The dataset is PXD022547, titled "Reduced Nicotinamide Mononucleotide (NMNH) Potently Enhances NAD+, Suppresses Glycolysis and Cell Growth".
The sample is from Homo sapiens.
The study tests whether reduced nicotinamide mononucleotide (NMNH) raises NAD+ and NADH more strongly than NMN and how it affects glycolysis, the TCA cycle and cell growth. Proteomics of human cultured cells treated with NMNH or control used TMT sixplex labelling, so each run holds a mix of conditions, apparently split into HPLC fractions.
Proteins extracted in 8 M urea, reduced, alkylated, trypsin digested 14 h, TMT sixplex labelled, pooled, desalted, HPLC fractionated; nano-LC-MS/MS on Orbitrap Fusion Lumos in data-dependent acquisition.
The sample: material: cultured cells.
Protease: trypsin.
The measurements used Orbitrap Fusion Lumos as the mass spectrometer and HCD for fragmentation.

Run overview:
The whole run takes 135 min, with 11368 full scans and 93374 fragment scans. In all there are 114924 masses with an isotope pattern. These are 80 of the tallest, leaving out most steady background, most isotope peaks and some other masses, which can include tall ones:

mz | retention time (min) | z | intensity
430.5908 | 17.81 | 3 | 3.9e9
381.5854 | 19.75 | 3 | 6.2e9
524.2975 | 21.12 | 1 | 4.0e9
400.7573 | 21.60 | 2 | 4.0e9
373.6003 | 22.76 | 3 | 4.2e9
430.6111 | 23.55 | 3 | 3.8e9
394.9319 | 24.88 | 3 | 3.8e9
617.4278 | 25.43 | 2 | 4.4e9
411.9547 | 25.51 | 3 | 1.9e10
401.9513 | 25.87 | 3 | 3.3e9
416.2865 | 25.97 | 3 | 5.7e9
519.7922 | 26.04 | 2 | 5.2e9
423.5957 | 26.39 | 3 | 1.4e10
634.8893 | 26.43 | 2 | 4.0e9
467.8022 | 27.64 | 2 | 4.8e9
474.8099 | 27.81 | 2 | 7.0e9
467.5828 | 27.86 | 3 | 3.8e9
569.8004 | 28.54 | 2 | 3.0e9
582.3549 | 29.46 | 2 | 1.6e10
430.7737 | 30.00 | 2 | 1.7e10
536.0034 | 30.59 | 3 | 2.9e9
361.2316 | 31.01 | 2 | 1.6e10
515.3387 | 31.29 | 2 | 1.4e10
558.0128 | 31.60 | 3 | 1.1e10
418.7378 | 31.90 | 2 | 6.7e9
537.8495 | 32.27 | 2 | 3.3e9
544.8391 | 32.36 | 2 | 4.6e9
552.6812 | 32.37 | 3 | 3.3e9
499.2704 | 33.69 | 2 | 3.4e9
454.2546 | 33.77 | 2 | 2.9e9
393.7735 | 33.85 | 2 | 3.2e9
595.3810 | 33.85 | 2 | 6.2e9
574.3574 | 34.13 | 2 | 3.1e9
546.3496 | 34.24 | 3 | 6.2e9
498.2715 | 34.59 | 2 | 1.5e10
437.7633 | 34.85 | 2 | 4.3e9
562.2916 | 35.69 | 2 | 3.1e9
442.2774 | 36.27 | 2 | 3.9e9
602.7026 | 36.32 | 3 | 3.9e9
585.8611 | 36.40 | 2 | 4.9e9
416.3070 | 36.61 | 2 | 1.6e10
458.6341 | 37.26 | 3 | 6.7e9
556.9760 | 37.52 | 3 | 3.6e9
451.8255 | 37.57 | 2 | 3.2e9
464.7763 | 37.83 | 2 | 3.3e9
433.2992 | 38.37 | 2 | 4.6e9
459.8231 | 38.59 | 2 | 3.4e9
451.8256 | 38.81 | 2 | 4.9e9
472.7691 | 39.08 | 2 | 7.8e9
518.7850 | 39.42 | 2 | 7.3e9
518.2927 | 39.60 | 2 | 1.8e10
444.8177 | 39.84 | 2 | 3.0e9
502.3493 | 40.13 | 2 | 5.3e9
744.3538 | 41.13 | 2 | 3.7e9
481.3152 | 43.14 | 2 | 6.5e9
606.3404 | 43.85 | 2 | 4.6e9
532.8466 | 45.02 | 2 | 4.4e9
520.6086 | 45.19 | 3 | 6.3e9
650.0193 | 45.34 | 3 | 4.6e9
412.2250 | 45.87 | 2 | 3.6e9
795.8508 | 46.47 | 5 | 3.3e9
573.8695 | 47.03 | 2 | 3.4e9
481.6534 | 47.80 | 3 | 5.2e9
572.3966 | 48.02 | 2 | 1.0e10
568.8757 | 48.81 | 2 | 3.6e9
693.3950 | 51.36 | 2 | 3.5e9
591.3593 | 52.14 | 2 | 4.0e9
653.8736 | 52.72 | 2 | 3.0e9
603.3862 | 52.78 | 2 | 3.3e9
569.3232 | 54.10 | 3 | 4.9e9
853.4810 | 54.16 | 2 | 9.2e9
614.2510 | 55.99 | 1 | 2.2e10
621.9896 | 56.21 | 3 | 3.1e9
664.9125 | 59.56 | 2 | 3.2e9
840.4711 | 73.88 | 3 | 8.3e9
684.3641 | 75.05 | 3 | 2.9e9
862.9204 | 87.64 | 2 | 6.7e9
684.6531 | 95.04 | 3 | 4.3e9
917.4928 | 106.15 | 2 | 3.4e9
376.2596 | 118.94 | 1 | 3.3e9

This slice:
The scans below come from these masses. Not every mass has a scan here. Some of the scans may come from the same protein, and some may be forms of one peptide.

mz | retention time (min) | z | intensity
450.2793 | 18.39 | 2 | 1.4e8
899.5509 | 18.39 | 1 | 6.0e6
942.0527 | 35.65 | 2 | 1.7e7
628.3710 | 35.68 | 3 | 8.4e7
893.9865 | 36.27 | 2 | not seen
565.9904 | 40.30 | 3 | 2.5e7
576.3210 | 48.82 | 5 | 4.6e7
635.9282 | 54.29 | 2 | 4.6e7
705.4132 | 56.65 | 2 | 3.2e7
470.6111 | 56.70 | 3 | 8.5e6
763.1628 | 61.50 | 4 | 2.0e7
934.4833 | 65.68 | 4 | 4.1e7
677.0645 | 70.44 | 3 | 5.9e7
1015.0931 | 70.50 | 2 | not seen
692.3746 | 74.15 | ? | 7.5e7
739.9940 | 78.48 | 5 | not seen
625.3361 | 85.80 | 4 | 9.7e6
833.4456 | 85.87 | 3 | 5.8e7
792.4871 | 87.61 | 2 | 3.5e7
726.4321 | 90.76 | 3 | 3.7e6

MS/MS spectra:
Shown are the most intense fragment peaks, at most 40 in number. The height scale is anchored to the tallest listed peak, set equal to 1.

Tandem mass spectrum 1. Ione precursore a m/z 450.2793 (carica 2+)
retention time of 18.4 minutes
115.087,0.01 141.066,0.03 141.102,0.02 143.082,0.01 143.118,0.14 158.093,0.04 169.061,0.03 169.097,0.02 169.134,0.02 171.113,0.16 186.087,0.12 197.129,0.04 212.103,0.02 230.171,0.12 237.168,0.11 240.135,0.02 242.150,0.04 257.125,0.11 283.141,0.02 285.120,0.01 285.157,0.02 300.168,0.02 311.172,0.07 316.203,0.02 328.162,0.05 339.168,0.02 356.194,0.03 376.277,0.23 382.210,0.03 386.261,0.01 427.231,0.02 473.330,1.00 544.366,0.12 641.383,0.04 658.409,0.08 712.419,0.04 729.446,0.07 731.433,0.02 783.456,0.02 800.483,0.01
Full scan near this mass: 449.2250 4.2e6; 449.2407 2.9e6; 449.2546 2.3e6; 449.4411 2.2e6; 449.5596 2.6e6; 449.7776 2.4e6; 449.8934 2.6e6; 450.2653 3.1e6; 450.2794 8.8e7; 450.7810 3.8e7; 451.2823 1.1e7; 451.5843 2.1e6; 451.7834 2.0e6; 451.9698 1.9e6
Top candidate: VAANAPK[TMT6plex] (99%)
From: Clathrin heavy chain 1 (CLTC, Q00610)
Assigned peaks: {"115.087": "int(AA-CO)", "141.102": "int(AP-CO)", "143.082": "int(AA)", "143.118": "a2", "158.093": "int(AN-CO)", "169.097": "int(AP)", "171.113": "b2", "186.087": "int(AN)", "230.171": "intact tag", "242.150": "b3", "257.125": "int(AAN)", "283.141": "int(NAP)", "328.162": "int(AANA)", "339.168": "b4-NH3", "356.194": "b4", "376.277": "y1", "427.231": "b5", "473.330": "y2", "544.366": "y3", "641.383": "y4-NH3", "658.409": "y4", "712.419": "y5-NH3", "729.446": "y5", "783.456": "y6-NH3", "800.483": "y6"}

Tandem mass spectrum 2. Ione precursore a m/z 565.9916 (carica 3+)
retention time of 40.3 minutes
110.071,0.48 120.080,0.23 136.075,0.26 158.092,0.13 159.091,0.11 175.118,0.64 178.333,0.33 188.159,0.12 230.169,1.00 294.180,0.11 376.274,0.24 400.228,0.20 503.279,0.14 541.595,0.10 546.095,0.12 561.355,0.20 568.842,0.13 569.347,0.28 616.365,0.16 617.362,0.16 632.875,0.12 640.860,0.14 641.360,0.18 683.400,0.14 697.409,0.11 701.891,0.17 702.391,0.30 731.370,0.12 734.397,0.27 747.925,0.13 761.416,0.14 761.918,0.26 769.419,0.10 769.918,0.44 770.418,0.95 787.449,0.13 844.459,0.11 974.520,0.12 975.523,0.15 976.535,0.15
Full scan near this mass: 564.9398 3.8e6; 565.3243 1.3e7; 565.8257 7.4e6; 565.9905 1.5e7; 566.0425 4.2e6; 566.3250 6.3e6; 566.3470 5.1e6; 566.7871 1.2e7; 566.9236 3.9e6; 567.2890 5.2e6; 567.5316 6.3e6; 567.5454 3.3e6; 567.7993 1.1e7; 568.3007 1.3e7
Top candidate: [TMT6plex]-WSLYK[TMT6plex]QQER (99%)
From: Large ribosomal subunit protein mL40 (MRPL40, Q9NQ50)
Assigned peaks: {"136.075": "imm. Y", "158.092": "y1-NH3", "159.091": "imm. W", "175.118": "y1", "230.169": "intact tag", "503.279": "b2", "568.842": "b5²⁺", "616.365": "b3", "632.875": "b6²⁺", "640.860": "y8²⁺", "641.360": "y8²⁺+i", "761.416": "b8²⁺"}

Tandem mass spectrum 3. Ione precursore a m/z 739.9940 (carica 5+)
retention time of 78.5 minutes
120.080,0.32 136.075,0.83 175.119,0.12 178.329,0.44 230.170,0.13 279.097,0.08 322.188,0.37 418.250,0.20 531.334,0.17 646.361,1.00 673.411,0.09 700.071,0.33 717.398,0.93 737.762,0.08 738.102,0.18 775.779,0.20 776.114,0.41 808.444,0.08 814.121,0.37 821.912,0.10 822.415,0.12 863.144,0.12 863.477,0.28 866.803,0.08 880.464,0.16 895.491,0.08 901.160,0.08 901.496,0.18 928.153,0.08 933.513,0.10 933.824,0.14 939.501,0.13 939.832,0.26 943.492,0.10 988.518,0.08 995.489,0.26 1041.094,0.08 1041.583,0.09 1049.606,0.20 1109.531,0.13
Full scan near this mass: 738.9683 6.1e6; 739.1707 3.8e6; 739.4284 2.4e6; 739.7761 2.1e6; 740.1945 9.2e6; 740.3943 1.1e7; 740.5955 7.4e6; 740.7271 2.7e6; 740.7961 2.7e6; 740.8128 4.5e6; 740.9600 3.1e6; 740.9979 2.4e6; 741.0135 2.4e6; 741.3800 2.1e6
Top candidate: [TMT6plex]-TSIDAYDNFDNISLAQRLEK[TMT6plex]HELIEFR (99%)
From: Clathrin heavy chain 1 (CLTC, Q00610)
Assigned peaks: {"120.080": "imm. F", "136.075": "imm. Y", "175.119": "y1", "230.170": "intact tag", "279.097": "int(YD)", "322.188": "y2", "418.250": "b2", "531.334": "b3", "646.361": "b4", "700.071": "y15³⁺", "717.398": "b5", "737.762": "y16³⁺", "738.102": "y16³⁺+i", "775.779": "y17³⁺", "776.114": "y17³⁺+i", "814.121": "y18³⁺", "863.144": "y19³⁺", "863.477": "y19³⁺+i", "880.464": "b6", "901.160": "y20³⁺", "901.496": "y20³⁺+i", "939.501": "y21³⁺", "939.832": "y21³⁺+i", "943.492": "y7", "995.489": "b7", "1041.094": "y15-NH3²⁺", "1049.606": "y15²⁺", "1109.531": "b8"}

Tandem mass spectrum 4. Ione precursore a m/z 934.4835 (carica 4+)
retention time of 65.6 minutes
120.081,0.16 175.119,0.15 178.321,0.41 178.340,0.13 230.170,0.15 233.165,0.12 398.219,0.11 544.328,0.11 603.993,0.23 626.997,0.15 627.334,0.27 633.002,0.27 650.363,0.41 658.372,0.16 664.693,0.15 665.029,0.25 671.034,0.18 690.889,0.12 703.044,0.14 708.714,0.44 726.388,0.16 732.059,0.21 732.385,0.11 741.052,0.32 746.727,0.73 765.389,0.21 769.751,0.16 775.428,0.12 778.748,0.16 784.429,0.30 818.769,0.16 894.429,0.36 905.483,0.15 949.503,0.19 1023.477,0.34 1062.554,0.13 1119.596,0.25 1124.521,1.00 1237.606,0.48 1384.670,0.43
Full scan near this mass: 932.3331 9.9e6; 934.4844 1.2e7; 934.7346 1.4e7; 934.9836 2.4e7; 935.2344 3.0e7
Top candidate: [TMT6plex]-SVQNHNNK[TMT6plex]SVNESLNNLFITEEDYQALR (99%)
From: Clathrin heavy chain 1 (CLTC, Q00610)
Assigned peaks: {"120.081": "imm. F", "175.119": "y1", "230.170": "intact tag", "398.219": "b5²⁺", "544.328": "b3", "603.993": "b12³⁺", "633.002": "b13³⁺", "650.363": "y5", "658.372": "b4", "690.889": "b8²⁺", "708.714": "b15³⁺", "746.727": "b16³⁺", "765.389": "y6", "775.428": "b10-NH3²⁺", "784.429": "b17³⁺", "894.429": "y7", "905.483": "b12²⁺", "1023.477": "y8", "1062.554": "b15²⁺", "1119.596": "b16²⁺", "1124.521": "y9", "1237.606": "y10", "1384.670": "y11"}

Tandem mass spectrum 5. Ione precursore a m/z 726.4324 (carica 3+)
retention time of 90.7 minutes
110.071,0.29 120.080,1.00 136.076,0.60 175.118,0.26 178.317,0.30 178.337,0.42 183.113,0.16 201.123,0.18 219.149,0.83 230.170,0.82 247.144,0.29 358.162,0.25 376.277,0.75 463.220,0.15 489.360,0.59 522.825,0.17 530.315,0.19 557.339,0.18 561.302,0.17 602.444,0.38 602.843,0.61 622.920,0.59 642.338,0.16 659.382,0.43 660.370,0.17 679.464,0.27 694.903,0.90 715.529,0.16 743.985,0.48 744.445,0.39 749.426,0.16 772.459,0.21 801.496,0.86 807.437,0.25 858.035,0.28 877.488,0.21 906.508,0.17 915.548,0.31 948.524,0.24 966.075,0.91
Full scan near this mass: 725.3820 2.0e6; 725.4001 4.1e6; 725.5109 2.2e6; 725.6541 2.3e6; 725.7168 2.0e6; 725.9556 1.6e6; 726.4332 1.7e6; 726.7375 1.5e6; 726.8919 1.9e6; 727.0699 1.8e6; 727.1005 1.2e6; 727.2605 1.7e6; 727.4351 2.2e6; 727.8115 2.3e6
Top candidate: FVTDIDELGK[TMT6plex]DLLLK[TMT6plex] (99%)
From: Cyclin-dependent kinase 6 (CDK6, Q00534)
Assigned peaks: {"120.080": "imm. F", "183.113": "int(VT-H2O)", "201.123": "int(VT)", "219.149": "a2", "230.170": "intact tag", "247.144": "b2", "358.162": "int(IDE)", "376.277": "y1", "463.220": "b4", "489.360": "y2", "530.315": "int(GK[TMT6plex]D)", "602.444": "y3", "622.920": "y7²⁺", "679.464": "y8²⁺", "715.529": "y4", "743.985": "y9²⁺", "801.496": "y10²⁺", "858.035": "y11²⁺", "915.548": "y12²⁺", "966.075": "y13²⁺"}

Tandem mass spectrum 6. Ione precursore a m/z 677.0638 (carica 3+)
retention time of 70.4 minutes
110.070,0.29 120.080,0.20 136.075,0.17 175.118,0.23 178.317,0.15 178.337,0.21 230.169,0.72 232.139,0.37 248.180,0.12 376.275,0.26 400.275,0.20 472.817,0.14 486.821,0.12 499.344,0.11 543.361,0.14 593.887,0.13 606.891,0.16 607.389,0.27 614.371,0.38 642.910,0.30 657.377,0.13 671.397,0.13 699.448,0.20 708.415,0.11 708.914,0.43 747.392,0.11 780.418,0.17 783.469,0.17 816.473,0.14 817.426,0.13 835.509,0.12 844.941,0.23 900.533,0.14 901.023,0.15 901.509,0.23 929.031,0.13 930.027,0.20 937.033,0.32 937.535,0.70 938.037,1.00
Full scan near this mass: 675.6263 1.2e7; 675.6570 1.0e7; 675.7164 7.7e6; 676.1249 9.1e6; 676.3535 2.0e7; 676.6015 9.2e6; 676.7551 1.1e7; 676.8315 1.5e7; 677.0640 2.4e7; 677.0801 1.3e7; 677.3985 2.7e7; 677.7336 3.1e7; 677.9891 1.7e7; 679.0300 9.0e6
Top candidate: [TMT6plex]-GLVDK[TMT6plex]LQALTGNEGR (90%)
From: Anamorsin (CIAPIN1, Q6FI81)
Assigned peaks: {"175.118": "y1", "230.169": "intact tag", "232.139": "y2", "400.275": "b2", "499.344": "b3", "606.891": "b7²⁺", "614.371": "b4", "671.397": "p-NH3³⁺", "708.415": "y11²⁺", "817.426": "y8"}

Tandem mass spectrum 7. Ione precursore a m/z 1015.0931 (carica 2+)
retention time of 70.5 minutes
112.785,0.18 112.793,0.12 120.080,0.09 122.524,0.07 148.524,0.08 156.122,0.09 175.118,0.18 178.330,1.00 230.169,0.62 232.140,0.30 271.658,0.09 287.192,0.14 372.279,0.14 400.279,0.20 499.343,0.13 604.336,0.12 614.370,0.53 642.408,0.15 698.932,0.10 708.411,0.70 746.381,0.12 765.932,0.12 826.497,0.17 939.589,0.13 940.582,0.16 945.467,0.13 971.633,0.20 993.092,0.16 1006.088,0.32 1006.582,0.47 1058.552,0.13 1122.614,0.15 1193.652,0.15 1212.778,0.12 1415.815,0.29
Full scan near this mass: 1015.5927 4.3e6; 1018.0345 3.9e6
Same neutral mass as scan 6, in a different charge state and at about the same time. Shared peaks include scan 6's b2, b3, b4, y1, y2 and y11²⁺.
Top candidate: [TMT6plex]-GLVDK[TMT6plex]LQALTGNEGR (99%)
From: Anamorsin (CIAPIN1, Q6FI81)
Assigned peaks: {"175.118": "y1", "230.169": "intact tag", "232.140": "y2", "287.192": "b1", "372.279": "a2", "400.279": "b2", "499.343": "b3", "614.370": "b4", "642.408": "b8²⁺", "708.411": "y11²⁺", "746.381": "y7", "765.932": "y12²⁺", "826.497": "b12-NH3²⁺", "945.467": "y9", "971.633": "b5", "1006.088": "p-H2O²⁺", "1006.582": "p-NH3²⁺", "1058.552": "y10", "1212.778": "b7", "1415.815": "y11"}

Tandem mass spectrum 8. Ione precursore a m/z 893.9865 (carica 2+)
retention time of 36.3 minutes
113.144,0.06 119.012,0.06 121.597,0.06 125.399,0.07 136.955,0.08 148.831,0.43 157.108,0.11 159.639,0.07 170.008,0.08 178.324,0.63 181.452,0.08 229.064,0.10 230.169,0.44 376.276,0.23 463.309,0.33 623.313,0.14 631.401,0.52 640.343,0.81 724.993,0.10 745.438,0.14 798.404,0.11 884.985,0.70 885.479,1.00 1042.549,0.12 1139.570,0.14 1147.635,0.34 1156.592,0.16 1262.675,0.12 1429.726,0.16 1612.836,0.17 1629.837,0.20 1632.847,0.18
Top candidate: RPISADSAIMNPASK[TMT6plex] (99%)
From: Clathrin heavy chain 1 (CLTC, Q00610)
Assigned peaks: {"230.169": "intact tag", "376.276": "y1", "463.309": "y2", "623.313": "b6-NH3", "631.401": "y4", "640.343": "b6", "745.438": "y5", "798.404": "b8", "884.985": "p-H2O²⁺", "885.479": "p-NH3²⁺", "1042.549": "b10", "1139.570": "b11-NH3", "1147.635": "y9", "1156.592": "b11", "1262.675": "y10", "1612.836": "y14-H2O"}

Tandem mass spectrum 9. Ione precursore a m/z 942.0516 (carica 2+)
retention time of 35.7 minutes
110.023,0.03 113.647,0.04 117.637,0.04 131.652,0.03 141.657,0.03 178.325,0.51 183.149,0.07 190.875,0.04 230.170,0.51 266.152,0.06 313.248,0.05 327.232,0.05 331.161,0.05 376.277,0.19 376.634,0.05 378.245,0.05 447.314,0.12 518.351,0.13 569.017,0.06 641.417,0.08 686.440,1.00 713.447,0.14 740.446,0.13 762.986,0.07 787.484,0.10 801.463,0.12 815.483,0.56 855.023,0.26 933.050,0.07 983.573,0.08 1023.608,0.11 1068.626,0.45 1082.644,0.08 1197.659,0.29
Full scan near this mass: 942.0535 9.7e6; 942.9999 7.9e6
Top candidate: SSPSVK[TMT6plex]PAVDPAAAK[TMT6plex] (99%)
From: Anamorsin (CIAPIN1, Q6FI81)
Assigned peaks: {"230.170": "intact tag", "376.277": "y1", "447.314": "y2", "518.351": "y3", "641.417": "int(PSVK[TMT6plex])", "686.440": "y5", "713.447": "y10²⁺", "762.986": "y11²⁺", "787.484": "a6", "801.463": "y6", "815.483": "b6", "855.023": "y13²⁺", "933.050": "p-H2O²⁺", "983.573": "b8", "1068.626": "y9", "1082.644": "b9", "1197.659": "b10"}

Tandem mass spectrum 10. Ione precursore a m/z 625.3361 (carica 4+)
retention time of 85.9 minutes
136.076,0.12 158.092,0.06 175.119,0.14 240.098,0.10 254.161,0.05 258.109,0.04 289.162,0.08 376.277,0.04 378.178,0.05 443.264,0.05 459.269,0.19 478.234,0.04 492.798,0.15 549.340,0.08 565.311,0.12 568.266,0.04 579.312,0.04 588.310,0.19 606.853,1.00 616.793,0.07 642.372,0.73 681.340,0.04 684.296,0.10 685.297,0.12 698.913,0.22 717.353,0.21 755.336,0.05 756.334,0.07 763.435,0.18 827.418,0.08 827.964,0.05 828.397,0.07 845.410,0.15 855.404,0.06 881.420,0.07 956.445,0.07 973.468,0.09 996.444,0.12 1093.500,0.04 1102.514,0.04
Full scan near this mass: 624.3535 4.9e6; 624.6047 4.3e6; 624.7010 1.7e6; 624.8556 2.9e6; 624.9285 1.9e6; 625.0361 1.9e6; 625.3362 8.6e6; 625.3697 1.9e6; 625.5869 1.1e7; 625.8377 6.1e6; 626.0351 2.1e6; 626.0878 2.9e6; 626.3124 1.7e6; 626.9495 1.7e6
Top candidate: [TMT6plex]-RTPMGIVLDALEQQEEGINR (99%)
From: PRA1 family protein 3 (ARL6IP5, O75915)
Assigned peaks: {"158.092": "y1-NH3", "175.119": "y1", "240.098": "int(EQ-H2O)", "258.109": "int(EQ)", "289.162": "y2", "443.264": "b6²⁺", "459.269": "y4", "478.234": "y8-H2O²⁺", "492.798": "b7²⁺", "549.340": "b8²⁺", "588.310": "y5", "606.853": "b9²⁺", "642.372": "b10²⁺", "698.913": "b11²⁺", "717.353": "y6", "763.435": "b12²⁺", "845.410": "y7", "956.445": "y8-NH3", "973.468": "y8", "1102.514": "y9"}

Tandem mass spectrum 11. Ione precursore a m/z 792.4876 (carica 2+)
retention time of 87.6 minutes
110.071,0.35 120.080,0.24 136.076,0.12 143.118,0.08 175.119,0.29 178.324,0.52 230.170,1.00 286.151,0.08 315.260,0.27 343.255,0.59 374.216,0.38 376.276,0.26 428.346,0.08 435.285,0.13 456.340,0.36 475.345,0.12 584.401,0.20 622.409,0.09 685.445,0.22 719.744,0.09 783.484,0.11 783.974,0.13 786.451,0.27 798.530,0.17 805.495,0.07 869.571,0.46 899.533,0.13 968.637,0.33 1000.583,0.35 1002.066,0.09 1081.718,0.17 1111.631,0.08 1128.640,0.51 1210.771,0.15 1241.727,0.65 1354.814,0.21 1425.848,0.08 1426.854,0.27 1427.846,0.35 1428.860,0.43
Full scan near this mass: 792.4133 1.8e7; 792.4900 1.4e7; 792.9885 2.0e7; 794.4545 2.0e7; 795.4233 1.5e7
Top candidate: [TMT6plex]-LLQTIAVLEAQR (99%)
From: ZZ-type zinc finger-containing protein 3 (ZZZ3, Q8IYH5)
Assigned peaks: {"175.119": "y1", "230.170": "intact tag", "286.151": "y2-NH3", "315.260": "a1", "343.255": "b1", "374.216": "y3", "428.346": "a2", "456.340": "b2", "584.401": "b3", "685.445": "b4", "783.484": "p-H2O²⁺", "783.974": "p-NH3²⁺", "786.451": "y7", "798.530": "b5", "869.571": "b6", "899.533": "y8", "968.637": "b7", "1000.583": "y9", "1081.718": "b8", "1128.640": "y10", "1210.771": "b9", "1241.727": "y11"}

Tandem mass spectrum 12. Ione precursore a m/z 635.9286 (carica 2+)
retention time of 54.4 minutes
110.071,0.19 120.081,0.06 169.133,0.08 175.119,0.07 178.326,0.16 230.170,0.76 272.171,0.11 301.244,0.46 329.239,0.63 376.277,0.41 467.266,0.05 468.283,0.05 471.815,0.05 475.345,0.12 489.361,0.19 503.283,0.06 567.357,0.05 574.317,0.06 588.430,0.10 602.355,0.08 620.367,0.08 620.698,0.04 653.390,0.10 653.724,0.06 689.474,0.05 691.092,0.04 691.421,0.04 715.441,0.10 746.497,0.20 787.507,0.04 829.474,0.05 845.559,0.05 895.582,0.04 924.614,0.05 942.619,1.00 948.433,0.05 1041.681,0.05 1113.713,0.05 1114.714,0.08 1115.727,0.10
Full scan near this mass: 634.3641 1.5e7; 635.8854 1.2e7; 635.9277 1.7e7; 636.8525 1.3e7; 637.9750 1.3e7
Top candidate: [TMT6plex]-VPVGTLVK[TMT6plex] (90%) or [TMT6plex]-VPLGSVIK[TMT6plex] (5%)
From: Mitochondrial ribosome-associated GTPase 2 (MTG2, Q9H4K7)
Assigned peaks (top candidate): {"230.170": "intact tag", "301.244": "a1", "329.239": "b1", "376.277": "y1", "468.283": "int(PVGTL)", "471.815": "y7²⁺", "475.345": "y2", "588.430": "y3", "689.474": "y4", "746.497": "y5", "845.559": "y6", "895.582": "b7", "924.614": "y7-H2O", "942.619": "y7"}

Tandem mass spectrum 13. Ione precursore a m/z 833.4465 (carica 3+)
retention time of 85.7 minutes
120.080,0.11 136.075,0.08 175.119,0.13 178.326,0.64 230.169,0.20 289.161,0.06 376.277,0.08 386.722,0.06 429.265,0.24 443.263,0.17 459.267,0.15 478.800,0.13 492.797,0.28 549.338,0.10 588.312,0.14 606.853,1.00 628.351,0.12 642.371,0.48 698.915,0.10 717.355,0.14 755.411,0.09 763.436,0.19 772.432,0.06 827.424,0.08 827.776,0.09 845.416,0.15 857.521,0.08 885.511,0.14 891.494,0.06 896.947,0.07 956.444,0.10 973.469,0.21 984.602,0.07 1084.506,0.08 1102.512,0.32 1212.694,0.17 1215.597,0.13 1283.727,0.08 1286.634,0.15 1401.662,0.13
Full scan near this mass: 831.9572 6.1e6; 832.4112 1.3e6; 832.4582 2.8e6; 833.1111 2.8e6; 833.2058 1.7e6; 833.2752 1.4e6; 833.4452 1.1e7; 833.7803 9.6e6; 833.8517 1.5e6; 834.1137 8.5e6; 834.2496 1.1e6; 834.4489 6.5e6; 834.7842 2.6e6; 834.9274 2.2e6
Same neutral mass as scan 10, in a different charge state and at about the same time. The peaks in common include scan 10's y1, y2, y4, y5, y6, y7, y8 and y9.
Top candidate: [TMT6plex]-RTPMGIVLDALEQQEEGINR (99%)
From: PRA1 family protein 3 (ARL6IP5, O75915)
Assigned peaks: {"175.119": "y1", "230.169": "intact tag", "289.161": "y2", "386.722": "b5²⁺", "443.263": "b6²⁺", "459.267": "y4", "492.797": "b7²⁺", "549.338": "b8²⁺", "588.312": "y5", "606.853": "b9²⁺", "642.371": "b10²⁺", "698.915": "b11²⁺", "717.355": "y6", "755.411": "b5-NH3", "763.436": "b12²⁺", "772.432": "b5", "827.776": "p-NH3³⁺", "845.416": "y7", "857.521": "a6", "885.511": "b6", "891.494": "b14²⁺", "956.444": "y8-NH3", "973.469": "y8", "1084.506": "y9-H2O", "1102.512": "y9", "1212.694": "b9", "1215.597": "y10", "1283.727": "b10", "1286.634": "y11", "1401.662": "y12"}

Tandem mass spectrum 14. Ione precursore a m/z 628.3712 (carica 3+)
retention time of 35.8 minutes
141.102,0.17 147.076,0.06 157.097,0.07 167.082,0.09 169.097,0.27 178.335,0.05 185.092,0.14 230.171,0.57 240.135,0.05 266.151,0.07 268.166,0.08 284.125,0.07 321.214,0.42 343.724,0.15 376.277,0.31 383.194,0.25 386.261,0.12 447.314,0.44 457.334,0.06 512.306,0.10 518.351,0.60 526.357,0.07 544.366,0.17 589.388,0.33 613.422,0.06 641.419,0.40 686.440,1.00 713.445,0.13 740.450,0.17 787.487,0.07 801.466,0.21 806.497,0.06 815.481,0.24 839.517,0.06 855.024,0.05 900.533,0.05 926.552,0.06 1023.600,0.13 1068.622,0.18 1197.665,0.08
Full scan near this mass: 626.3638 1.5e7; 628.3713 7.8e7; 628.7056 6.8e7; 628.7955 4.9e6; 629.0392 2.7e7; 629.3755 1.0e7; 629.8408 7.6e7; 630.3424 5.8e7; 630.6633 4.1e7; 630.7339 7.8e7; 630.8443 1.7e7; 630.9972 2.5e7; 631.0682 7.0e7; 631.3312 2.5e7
The same neutral mass as scan 9, in a different charge state and at about the same time. The peaks in common include that scan's y1, y2, y3, y5, y6, y9, y10²⁺ and y13²⁺.
Top candidate: SSPSVK[TMT6plex]PAVDPAAAK[TMT6plex] (99%)
From: Anamorsin (CIAPIN1, Q6FI81)
Assigned peaks: {"141.102": "int(PA-CO)", "147.076": "a2", "157.097": "int(SP-CO)", "167.082": "int(SP-H2O)", "169.097": "int(PA)", "185.092": "int(SP)", "230.171": "intact tag", "240.135": "int(PAA)", "268.166": "int(PAV)", "284.125": "int(DPA)", "343.724": "y5²⁺", "376.277": "y1", "383.194": "int(PAVD)", "447.314": "y2", "457.334": "int(VK[TMT6plex])", "518.351": "y3", "526.357": "int(K[TMT6plex]PA)", "544.366": "int(SVK[TMT6plex])", "589.388": "y4", "641.419": "int(PSVK[TMT6plex])", "686.440": "y5", "713.445": "y10²⁺", "787.487": "a6", "801.466": "y6", "806.497": "y12²⁺", "815.481": "b6", "855.024": "y13²⁺", "900.533": "y7", "1068.622": "y9", "1197.665": "b10"}

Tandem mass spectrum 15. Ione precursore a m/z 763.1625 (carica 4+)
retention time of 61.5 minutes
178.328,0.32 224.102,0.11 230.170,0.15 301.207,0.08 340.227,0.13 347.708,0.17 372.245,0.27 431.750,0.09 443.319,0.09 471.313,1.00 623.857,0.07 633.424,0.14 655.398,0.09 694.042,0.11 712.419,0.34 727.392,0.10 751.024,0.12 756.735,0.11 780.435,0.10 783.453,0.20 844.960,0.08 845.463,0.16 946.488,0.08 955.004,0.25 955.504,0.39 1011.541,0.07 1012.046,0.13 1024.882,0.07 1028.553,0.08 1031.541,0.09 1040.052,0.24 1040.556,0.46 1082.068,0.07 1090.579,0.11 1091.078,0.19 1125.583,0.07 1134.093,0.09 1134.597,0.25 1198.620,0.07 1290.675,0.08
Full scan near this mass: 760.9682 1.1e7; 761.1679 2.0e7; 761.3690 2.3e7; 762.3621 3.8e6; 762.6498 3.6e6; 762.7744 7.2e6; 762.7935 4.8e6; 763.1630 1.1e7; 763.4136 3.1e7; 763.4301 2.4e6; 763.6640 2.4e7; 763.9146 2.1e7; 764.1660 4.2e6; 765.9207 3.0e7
Top candidate: unassigned

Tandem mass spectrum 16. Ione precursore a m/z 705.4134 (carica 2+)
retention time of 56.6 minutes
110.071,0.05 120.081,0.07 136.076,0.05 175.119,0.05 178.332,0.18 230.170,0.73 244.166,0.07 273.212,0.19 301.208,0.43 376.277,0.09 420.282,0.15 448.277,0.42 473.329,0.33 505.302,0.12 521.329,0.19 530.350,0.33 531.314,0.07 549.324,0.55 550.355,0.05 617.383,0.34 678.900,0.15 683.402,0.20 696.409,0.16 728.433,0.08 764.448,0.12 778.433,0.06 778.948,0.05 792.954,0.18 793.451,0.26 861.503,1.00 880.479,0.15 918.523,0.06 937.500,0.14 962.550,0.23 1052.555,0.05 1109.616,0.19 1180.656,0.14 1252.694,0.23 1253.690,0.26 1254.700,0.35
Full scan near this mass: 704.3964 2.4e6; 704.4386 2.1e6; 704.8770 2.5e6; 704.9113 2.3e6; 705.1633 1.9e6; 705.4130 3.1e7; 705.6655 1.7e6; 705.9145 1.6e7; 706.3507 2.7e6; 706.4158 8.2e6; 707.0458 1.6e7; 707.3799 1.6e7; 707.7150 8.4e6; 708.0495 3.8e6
Top candidate: [TMT6plex]-AFTPFSGPK[TMT6plex] (99%)
From: Xaa-Pro dipeptidase (PEPD, P12955)
Assigned peaks: {"120.081": "imm. F", "230.170": "intact tag", "273.212": "a1", "301.208": "b1", "376.277": "y1", "420.282": "a2", "448.277": "b2", "473.329": "y2", "521.329": "a3", "530.350": "y3", "531.314": "b3-H2O", "549.324": "b3", "617.383": "y4", "696.409": "p-H2O²⁺", "764.448": "y5", "793.451": "b5", "861.503": "y6", "880.479": "b6", "937.500": "b7", "962.550": "y7", "1109.616": "y8"}

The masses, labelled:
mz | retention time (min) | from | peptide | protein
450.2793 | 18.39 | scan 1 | VAANAPK[TMT6plex] | CLTC
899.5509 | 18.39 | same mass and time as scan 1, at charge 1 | VAANAPK[TMT6plex] | CLTC
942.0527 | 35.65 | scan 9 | SSPSVK[TMT6plex]PAVDPAAAK[TMT6plex] | CIAPIN1
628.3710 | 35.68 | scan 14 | SSPSVK[TMT6plex]PAVDPAAAK[TMT6plex] | CIAPIN1
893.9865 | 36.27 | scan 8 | RPISADSAIMNPASK[TMT6plex] | CLTC
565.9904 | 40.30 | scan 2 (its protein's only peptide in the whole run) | [TMT6plex]-WSLYK[TMT6plex]QQER | MRPL40 (rests on one peptide)
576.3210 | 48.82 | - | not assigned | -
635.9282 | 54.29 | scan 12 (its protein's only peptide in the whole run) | [TMT6plex]-VPVGTLVK[TMT6plex] | MTG2 (rests on one peptide)
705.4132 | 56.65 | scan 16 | [TMT6plex]-AFTPFSGPK[TMT6plex] | PEPD
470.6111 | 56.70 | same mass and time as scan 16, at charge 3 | [TMT6plex]-AFTPFSGPK[TMT6plex] | PEPD
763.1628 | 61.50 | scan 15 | not assigned | -
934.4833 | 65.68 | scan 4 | [TMT6plex]-SVQNHNNK[TMT6plex]SVNESLNNLFITEEDYQALR | CLTC
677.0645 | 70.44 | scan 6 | [TMT6plex]-GLVDK[TMT6plex]LQALTGNEGR | CIAPIN1
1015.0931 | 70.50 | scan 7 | [TMT6plex]-GLVDK[TMT6plex]LQALTGNEGR | CIAPIN1
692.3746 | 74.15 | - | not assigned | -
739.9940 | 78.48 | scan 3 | [TMT6plex]-TSIDAYDNFDNISLAQRLEK[TMT6plex]HELIEFR | CLTC
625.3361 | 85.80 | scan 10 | [TMT6plex]-RTPMGIVLDALEQQEEGINR | ARL6IP5
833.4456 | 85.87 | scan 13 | [TMT6plex]-RTPMGIVLDALEQQEEGINR | ARL6IP5
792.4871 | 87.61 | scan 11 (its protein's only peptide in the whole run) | [TMT6plex]-LLQTIAVLEAQR | ZZZ3 (rests on one peptide)
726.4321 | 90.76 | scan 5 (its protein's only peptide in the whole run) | FVTDIDELGK[TMT6plex]DLLLK[TMT6plex] | CDK6 (rests on one peptide)

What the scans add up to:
- Scans 1, 3, 4 and 8: 4 peptides of Clathrin heavy chain 1 (CLTC, Q00610). These scans cover residues 64-78, 383-389 and 1454-1508 of its 1675 residues.
- Scans 6, 7, 9 and 14: 2 peptides of Anamorsin (CIAPIN1, Q6FI81). These scans cover residues 27-41 and 182-196 of its 312 residues.